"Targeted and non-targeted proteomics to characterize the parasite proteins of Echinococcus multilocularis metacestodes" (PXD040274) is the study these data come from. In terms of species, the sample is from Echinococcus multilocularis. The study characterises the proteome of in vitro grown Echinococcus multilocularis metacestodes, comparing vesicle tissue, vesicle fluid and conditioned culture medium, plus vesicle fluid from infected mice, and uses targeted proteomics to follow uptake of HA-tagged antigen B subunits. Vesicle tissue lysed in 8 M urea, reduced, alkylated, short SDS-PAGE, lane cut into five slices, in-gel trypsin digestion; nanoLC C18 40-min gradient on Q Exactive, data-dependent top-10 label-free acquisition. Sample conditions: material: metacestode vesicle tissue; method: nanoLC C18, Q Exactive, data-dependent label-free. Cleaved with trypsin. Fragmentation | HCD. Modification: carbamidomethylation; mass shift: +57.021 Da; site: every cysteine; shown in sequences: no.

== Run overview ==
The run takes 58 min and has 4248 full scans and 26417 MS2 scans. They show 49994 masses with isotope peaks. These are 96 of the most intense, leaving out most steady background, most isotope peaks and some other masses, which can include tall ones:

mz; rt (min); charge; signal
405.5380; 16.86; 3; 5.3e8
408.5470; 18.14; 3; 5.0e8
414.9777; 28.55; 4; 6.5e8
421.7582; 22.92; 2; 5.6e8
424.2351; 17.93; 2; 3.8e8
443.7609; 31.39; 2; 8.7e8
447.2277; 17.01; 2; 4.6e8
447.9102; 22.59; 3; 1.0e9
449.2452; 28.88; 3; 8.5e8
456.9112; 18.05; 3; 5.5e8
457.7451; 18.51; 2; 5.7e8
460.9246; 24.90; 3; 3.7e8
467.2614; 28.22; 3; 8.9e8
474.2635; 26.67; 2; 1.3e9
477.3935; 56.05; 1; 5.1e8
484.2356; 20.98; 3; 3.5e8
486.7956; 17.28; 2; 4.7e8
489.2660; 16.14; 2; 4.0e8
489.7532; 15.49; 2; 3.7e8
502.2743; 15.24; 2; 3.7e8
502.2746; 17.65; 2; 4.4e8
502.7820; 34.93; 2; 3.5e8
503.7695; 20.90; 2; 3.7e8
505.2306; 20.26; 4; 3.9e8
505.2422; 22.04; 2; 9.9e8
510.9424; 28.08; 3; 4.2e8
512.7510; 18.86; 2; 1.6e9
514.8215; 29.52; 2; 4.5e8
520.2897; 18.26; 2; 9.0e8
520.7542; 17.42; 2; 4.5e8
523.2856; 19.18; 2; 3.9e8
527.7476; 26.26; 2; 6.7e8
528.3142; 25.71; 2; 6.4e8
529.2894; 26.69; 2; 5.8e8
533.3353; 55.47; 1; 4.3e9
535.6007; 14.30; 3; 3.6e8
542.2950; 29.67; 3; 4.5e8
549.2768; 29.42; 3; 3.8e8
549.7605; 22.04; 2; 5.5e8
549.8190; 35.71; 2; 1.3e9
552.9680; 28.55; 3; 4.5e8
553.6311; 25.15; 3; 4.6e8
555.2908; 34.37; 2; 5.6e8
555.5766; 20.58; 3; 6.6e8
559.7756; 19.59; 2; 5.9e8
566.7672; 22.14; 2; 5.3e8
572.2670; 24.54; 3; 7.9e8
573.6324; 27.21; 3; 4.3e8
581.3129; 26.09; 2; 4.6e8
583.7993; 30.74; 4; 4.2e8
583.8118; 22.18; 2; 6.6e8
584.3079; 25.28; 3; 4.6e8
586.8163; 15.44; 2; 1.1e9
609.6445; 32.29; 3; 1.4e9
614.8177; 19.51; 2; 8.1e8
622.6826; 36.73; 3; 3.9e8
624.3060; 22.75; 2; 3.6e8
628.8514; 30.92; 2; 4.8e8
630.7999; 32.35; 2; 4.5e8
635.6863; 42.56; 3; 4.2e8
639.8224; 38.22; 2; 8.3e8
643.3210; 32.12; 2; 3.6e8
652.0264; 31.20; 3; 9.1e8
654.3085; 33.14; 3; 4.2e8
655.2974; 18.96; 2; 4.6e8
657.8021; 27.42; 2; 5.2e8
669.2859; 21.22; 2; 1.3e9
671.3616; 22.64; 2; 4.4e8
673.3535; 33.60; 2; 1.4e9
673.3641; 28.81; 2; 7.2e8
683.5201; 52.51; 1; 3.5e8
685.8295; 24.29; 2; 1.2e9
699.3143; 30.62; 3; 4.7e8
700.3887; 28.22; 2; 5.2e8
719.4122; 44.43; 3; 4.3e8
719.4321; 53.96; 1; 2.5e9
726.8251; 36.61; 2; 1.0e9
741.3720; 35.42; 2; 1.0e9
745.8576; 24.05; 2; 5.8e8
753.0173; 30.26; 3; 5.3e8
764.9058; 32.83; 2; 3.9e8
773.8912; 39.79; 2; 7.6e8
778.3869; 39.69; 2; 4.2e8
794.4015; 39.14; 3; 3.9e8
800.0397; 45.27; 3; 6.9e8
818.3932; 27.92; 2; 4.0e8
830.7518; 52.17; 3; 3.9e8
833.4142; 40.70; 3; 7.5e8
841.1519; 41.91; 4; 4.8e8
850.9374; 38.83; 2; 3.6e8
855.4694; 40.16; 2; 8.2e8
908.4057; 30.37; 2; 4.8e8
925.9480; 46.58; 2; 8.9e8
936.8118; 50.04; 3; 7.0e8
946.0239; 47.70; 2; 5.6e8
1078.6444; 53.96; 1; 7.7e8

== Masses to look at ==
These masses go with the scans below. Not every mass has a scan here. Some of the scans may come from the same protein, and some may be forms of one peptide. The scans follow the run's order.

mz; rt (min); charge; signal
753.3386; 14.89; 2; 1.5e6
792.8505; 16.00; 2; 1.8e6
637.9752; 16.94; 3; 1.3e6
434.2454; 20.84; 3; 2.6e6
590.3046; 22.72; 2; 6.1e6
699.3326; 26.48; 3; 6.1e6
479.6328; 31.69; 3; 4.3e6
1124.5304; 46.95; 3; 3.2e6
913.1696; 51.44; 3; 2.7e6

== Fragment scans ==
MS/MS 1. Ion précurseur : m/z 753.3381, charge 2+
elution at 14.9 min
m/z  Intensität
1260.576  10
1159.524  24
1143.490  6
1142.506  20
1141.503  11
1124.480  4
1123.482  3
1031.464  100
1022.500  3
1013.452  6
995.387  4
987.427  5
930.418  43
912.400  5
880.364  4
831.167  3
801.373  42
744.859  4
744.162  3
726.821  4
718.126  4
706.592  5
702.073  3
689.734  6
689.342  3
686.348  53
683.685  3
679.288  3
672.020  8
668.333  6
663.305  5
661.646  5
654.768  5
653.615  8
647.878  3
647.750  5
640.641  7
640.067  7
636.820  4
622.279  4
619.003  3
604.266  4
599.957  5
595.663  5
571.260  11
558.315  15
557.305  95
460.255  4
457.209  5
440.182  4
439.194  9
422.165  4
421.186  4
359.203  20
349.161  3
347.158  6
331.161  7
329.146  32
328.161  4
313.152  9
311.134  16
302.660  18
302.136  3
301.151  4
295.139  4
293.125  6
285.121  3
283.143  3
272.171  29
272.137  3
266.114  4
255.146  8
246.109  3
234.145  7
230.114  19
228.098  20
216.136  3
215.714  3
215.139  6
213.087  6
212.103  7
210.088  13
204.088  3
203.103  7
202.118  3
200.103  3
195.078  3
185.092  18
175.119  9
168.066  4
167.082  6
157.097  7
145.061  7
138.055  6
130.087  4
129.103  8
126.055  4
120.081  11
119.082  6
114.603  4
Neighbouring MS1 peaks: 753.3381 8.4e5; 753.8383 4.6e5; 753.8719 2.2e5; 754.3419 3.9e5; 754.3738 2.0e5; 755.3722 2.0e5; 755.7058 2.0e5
Match: GSTTQTEDEPTSPR
Match confidence: 0.99
Labelled peaks:
175.12,y_1
272.17,y_2
359.20,y_3
460.26,y_4
557.31,y_5
686.35,y_6
801.37,y_7
930.42,y_8
1031.46,y_9
1159.52,y_10
1260.58,y_11
145.06,b_2
246.11,b_3
347.16,b_4
255.15,y_2-NH3
668.33,y_6-H2O
912.40,y_8-H2O
1013.45,y_9-H2O
1141.50,y_10-H2O
1142.51,y_10-NH3
571.26,y_10-H2O++
622.28,y_11-NH3++
228.10,b_3-H2O
329.15,b_4-H2O
457.21,b_5-H2O
157.10,internal SP-CO
167.08,internal SP-H2O
185.09,internal SP
202.12,internal TQ-CO
203.10,internal TT
212.10,internal TQ-H2O
230.11,internal TQ
313.15,internal TTQ-H2O
331.16,internal TTQ

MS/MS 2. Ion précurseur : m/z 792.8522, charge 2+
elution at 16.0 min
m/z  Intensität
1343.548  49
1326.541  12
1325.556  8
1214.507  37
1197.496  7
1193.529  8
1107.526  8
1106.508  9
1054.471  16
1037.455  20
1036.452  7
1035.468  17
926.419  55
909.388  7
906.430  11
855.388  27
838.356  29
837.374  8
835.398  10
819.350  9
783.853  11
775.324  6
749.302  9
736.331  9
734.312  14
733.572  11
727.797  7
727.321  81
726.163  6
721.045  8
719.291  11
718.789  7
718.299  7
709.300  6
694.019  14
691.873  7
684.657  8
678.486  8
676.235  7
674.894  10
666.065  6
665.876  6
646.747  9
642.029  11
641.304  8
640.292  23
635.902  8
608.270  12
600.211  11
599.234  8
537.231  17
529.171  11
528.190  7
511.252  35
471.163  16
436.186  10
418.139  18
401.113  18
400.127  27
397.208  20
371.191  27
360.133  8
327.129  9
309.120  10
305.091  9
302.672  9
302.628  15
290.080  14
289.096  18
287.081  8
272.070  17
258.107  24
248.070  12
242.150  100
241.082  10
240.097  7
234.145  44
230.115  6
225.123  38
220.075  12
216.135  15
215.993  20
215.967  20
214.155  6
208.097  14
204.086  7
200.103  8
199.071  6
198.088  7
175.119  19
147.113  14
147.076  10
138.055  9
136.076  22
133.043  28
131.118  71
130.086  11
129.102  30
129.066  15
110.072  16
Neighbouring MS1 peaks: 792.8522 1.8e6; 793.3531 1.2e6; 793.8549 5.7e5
Match: IQECQAQSENYSK
Match confidence: 0.99
Labelled peaks:
147.11,y_1
234.15,y_2
397.21,y_3
511.25,y_4
640.29,y_5
727.32,y_6
855.39,y_7
926.42,y_8
1054.47,y_9
1214.51,y_10
1343.55,y_11
242.15,b_2
371.19,b_3
129.10,y_1-H2O
130.09,y_1-NH3
216.14,y_2-H2O
837.37,y_7-H2O
838.36,y_7-NH3
909.39,y_8-NH3
1037.46,y_9-NH3
727.80,y_12-NH3++
225.12,b_2-NH3
214.16,a_2
783.85,prec-H2O++
200.10,internal QA
230.12,internal QE-CO
240.10,internal QE-H2O
258.11,internal QE
272.07,internal EC-H2O
289.10,internal CQ
290.08,internal EC
360.13,internal CQA
400.13,internal QEC-H2O
418.14,internal QEC
133.04,imm C(cam)
136.08,imm Y

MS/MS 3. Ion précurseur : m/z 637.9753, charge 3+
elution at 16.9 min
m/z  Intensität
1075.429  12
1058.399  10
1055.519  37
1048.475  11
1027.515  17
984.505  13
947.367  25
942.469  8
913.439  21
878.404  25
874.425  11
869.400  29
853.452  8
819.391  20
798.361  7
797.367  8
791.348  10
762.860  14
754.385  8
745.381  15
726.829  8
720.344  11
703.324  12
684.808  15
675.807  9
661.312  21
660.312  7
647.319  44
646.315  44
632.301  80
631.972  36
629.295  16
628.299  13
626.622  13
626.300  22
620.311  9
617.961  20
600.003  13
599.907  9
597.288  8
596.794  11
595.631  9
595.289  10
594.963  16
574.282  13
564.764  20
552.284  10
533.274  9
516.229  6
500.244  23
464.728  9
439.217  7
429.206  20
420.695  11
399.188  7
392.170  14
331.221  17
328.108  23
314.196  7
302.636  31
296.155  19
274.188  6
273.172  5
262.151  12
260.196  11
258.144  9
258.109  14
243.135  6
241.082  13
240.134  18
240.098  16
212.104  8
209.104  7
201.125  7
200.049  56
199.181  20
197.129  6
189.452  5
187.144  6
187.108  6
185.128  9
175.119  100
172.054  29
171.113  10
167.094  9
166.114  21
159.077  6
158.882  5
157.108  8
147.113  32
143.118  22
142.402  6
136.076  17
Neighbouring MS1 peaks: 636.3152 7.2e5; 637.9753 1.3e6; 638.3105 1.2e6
Match: EQLRQEEAAHEMERR
Match confidence: 0.99
Labelled peaks:
175.12,y_1
331.22,y_2
166.11,y_2++
296.16,y_4++
720.34,y_5
429.21,y_6++
464.73,y_7++
500.24,y_8++
564.76,y_9++
594.96,y_14+++
258.11,b_2
913.44,b_7
1055.52,b_9
596.79,b_10++
661.31,b_11++
726.83,b_12++
791.35,b_13++
869.40,b_14++
157.11,y_1-H2O
314.20,y_2-NH3
574.28,y_4-NH3
703.32,y_5-NH3
420.70,y_6-NH3++
684.81,y_11-NH3++
762.86,y_12-NH3++
819.39,y_13-NH3++
240.10,b_2-H2O
241.08,b_2-NH3
1027.52,a_9
631.97,prec-H2O+++
632.30,prec-NH3+++
209.10,internal AH

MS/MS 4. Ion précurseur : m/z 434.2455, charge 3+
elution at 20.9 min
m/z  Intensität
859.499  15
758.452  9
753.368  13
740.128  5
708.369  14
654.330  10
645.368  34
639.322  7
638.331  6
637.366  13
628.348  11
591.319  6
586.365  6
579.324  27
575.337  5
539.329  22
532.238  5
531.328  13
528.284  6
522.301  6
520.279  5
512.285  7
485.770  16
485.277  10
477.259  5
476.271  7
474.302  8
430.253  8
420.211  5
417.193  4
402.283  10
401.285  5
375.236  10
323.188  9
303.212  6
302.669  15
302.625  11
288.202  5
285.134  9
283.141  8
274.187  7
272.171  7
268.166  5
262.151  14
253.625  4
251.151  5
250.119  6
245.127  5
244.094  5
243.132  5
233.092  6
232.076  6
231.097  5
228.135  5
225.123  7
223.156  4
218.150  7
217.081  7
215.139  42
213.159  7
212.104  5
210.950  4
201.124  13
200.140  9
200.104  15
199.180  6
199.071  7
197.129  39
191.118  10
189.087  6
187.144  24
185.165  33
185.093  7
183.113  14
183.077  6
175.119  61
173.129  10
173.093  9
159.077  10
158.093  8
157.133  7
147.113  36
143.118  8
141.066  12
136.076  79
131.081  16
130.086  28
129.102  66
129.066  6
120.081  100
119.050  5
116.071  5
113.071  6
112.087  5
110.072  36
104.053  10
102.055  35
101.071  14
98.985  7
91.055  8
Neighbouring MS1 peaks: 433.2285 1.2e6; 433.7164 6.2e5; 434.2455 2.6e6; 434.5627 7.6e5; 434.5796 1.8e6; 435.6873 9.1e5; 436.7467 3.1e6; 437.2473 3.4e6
Match: ELAQTINEVKR
Match confidence: 0.99
Labelled peaks:
175.12,y_1
303.21,y_2
402.28,y_3
531.33,y_4
645.37,y_5
323.19,y_5++
758.45,y_6
859.50,y_7
430.25,y_7++
243.13,b_2
158.09,y_1-NH3
485.28,y_8-H2O++
485.77,y_8-NH3++
225.12,b_2-H2O
102.06,a_1
215.14,a_2
101.07,imm Q
112.09,imm R-NH3

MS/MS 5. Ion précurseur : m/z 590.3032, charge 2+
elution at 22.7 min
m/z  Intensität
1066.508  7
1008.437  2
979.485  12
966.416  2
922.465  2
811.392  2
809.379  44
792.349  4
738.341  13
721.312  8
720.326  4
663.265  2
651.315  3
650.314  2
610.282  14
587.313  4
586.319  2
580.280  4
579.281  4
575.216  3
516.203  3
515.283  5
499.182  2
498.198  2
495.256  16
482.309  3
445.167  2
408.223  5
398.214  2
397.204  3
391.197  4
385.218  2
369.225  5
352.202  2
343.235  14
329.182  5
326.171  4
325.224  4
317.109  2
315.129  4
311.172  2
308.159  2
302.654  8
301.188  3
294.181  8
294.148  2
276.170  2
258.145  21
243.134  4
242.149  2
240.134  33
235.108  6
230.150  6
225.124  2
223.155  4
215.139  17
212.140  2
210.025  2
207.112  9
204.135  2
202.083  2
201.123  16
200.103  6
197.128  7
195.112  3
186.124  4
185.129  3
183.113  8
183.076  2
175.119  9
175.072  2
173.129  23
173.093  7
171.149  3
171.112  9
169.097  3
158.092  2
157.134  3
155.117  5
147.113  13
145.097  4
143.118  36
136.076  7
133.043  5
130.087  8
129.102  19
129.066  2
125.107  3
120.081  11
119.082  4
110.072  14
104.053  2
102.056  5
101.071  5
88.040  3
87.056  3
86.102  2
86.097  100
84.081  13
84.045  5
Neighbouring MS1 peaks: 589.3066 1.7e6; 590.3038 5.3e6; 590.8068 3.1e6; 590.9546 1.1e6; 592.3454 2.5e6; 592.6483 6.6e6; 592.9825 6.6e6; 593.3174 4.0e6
Match: LSGIAQDSNFK
Match confidence: 0.99
Labelled peaks:
147.11,y_1
294.18,y_2
408.22,y_3
495.26,y_4
610.28,y_5
738.34,y_6
809.38,y_7
922.47,y_8
979.49,y_9
1066.51,y_10
201.12,b_2
258.15,b_3
129.10,y_1-H2O
130.09,y_1-NH3
276.17,y_2-H2O
391.20,y_3-NH3
720.33,y_6-H2O
721.31,y_6-NH3
792.35,y_7-NH3
183.11,b_2-H2O
240.13,b_3-H2O
173.13,a_2
230.15,a_3
143.12,internal GI-CO
157.13,internal IA-CO
171.11,internal GI
185.13,internal IA
200.10,internal AQ
202.08,internal SN
242.15,internal GIA
315.13,internal AQD
317.11,internal DSN
329.18,internal SGIA
445.17,internal QDSN
84.05,imm Q-NH3
84.08,imm K-NH3
86.10,imm L/I
87.06,imm N
88.04,imm D
101.07,imm Q
120.08,imm F

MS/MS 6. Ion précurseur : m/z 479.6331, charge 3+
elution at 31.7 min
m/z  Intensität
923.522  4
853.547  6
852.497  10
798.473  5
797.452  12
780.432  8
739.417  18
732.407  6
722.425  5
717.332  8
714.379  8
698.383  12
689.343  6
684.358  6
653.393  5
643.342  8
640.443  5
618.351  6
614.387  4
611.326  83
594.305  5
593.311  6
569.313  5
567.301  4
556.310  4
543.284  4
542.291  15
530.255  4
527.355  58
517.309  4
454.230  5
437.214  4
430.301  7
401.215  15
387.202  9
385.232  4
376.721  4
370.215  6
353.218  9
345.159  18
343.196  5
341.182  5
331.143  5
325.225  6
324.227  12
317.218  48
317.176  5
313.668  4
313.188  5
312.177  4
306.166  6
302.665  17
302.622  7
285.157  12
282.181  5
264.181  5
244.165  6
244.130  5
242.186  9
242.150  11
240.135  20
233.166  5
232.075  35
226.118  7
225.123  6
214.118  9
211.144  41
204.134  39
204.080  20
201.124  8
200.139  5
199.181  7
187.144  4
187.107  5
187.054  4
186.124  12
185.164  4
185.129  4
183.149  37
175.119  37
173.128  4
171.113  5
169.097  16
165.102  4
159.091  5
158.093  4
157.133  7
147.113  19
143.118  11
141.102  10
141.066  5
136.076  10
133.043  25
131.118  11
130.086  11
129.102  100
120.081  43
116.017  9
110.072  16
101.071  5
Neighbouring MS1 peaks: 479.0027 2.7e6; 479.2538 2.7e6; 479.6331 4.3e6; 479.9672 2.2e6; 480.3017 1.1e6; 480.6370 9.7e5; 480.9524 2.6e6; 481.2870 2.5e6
Match: IQDKVNVIPIIGK
Match confidence: 0.99
Labelled peaks:
147.11,y_1
204.13,y_2
317.22,y_3
430.30,y_4
527.36,y_5
264.18,y_5++
640.44,y_6
853.55,y_8
242.15,b_2
698.38,b_6
797.45,b_7
129.10,y_1-H2O
130.09,y_1-NH3
186.12,y_2-H2O
187.11,y_2-NH3
653.39,y_12-H2O++
225.12,b_2-NH3
341.18,b_6-NH3++
780.43,b_7-NH3
313.19,internal VNV
324.23,internal IPI
343.20,internal DKV
101.07,imm Q
Another precursor seems to contribute: LPAAFCGICALKPTTHR (4+), giving y_1 175.12, b_2 211.14, b_3 282.18, y_2 312.18, b_4 353.22, y_5 611.33, y_6 739.42

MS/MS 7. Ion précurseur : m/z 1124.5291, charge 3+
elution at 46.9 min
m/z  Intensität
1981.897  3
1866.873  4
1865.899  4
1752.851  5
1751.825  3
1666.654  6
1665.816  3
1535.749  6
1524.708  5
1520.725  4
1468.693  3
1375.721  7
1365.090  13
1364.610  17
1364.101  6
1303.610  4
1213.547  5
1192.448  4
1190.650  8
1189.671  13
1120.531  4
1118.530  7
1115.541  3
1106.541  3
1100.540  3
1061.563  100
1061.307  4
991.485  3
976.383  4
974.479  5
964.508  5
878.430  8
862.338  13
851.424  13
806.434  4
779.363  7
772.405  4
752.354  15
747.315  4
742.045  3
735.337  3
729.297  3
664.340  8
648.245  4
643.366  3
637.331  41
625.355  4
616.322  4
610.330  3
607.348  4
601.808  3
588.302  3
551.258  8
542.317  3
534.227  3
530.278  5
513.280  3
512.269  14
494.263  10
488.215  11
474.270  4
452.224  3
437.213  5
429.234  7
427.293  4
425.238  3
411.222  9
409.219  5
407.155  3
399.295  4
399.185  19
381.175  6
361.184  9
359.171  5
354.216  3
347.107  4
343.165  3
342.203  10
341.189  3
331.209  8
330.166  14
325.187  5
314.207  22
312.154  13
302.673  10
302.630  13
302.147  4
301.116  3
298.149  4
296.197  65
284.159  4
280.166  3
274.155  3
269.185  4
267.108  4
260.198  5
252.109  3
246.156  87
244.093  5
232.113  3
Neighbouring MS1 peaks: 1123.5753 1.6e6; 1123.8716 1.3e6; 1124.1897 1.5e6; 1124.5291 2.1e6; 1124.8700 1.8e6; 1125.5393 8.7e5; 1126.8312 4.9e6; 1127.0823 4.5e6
Match: LSIIDTPGFGECVDN[Deamidated]SECWKPIVDYIDAR picked at isotope +1
Match confidence: 0.50
Close rivals: LSIIDTPGFGECVDNSECWKPIVDYIDAR picked at isotope +2 (0.35)
A deamidated peptide is hard to tell from a heavier isotope of the unmodified one.
Labelled peaks (best match):
246.16,y_2
361.18,y_3
474.27,y_4
637.33,y_5
752.35,y_6
851.42,y_7
964.51,y_8
1061.56,y_9
1189.67,y_10
1375.72,y_11
1535.75,y_12
1751.83,y_14
1866.87,y_15
1981.90,y_16
1364.61,y_23++
314.21,b_3
427.29,b_4
542.32,b_5
643.37,b_6
735.34,y_6-NH3
296.20,b_3-H2O
625.36,b_6-H2O
399.30,a_4
1118.53,prec-NH3+++
312.15,internal IDT-H2O
330.17,internal IDT
342.20,internal IID
359.17,internal PGFG
425.24,internal PIVD
429.23,internal SIID
488.22,internal PGFGE
588.30,internal PIVDY
648.25,internal PGFGEC

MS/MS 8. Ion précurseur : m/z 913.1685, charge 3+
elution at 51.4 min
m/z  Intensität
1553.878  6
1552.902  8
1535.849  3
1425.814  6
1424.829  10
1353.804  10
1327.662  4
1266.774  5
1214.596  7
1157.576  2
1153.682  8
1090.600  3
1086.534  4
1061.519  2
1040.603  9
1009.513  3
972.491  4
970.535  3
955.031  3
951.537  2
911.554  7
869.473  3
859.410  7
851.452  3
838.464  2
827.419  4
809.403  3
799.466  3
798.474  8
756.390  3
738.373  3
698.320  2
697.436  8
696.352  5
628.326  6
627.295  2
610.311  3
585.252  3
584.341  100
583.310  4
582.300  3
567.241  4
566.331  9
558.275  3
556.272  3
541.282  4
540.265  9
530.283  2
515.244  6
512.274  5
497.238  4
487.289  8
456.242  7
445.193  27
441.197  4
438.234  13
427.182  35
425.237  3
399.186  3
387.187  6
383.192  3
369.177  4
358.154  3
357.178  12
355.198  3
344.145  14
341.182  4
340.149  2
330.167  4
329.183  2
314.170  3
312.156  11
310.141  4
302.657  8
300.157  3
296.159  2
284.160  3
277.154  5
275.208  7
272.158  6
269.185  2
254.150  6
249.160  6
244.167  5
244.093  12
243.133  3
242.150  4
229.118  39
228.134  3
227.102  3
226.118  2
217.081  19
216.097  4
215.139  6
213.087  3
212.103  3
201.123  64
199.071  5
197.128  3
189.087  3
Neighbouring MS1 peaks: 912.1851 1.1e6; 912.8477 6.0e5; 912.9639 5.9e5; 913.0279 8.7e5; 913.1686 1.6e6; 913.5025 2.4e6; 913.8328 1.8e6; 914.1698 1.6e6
Match: DLDTISAIDQIQASLLEITLPPDKK
Match confidence: 0.99
Labelled peaks:
275.21,y_2
487.29,y_4
584.34,y_5
697.44,y_6
798.47,y_7
911.55,y_8
1040.60,y_9
1153.68,y_10
1266.77,y_11
1353.80,y_12
1424.83,y_13
1552.90,y_14
955.03,y_17++
1090.60,y_20++
229.12,b_2
344.15,b_3
445.19,b_4
558.28,b_5
566.33,y_5-H2O
284.16,y_5-NH3++
1535.85,y_14-NH3
427.18,b_4-H2O
540.27,b_5-H2O
627.30,b_6-H2O
201.12,a_2
530.28,a_5
189.09,internal DT-CO
197.13,internal TI-H2O
199.07,internal DT-H2O
213.09,internal PD
215.14,internal TI
216.10,internal DQ-CO
217.08,internal DT
242.15,internal QI
243.13,internal LE
244.09,internal DQ
254.15,internal ISA-H2O
272.16,internal ISA
300.16,internal AID
310.14,internal PPD
312.16,internal LDT-H2O
330.17,internal LDT
341.18,internal PDK
357.18,internal IDQ
387.19,internal SAID
438.23,internal PPDK
Another precursor seems to contribute: IYFFGDNPEVDILGANLYNMYLR (3+), giving b_2 277.15, y_5 696.35, y_6 859.41, y_7 972.49, y_8 1086.53, y_9 1157.58, y_10 1214.60

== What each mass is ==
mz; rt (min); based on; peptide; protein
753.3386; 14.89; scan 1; GSTTQTEDEPTSPR; Guanine nucleotide exchange factor VAV2 (A0A087W2B6)
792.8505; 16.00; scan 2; IQECQAQSENYSK; Guanine nucleotide exchange factor VAV2 (A0A087W2B6)
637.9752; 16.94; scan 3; EQLRQEEAAHEMERR; Septin 7 (A0A087W172)
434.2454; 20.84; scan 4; ELAQTINEVKR; Guanine nucleotide exchange factor VAV2 (A0A087W2B6)
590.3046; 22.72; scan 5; LSGIAQDSNFK; Septin 7 (A0A087W172)
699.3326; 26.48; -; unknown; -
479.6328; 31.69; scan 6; IQDKVNVIPIIGK; Septin 7 (A0A087W172)
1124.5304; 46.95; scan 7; LSIIDTPGFGECVDN[Deamidated]SECWKPIVDYIDAR picked at isotope +1 (uncertain); Septin 7 (A0A087W172)
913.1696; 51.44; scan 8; DLDTISAIDQIQASLLEITLPPDKK; Guanine nucleotide exchange factor VAV2 (A0A087W2B6)

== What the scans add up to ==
- Scans 1, 2, 4 and 8: 4 peptides of Guanine nucleotide exchange factor VAV2 (EmuJ_000256800, A0A087W2B6). These scans cover residues 174-187, 301-313 and 360-395 of its 986 residues.
- Scans 3, 5, 6 and 7: 4 peptides of Septin 7 (EmuJ_000208600, A0A087W172). These scans cover residues 138-166, 214-226, 353-363 and 423-437 of its 491 residues.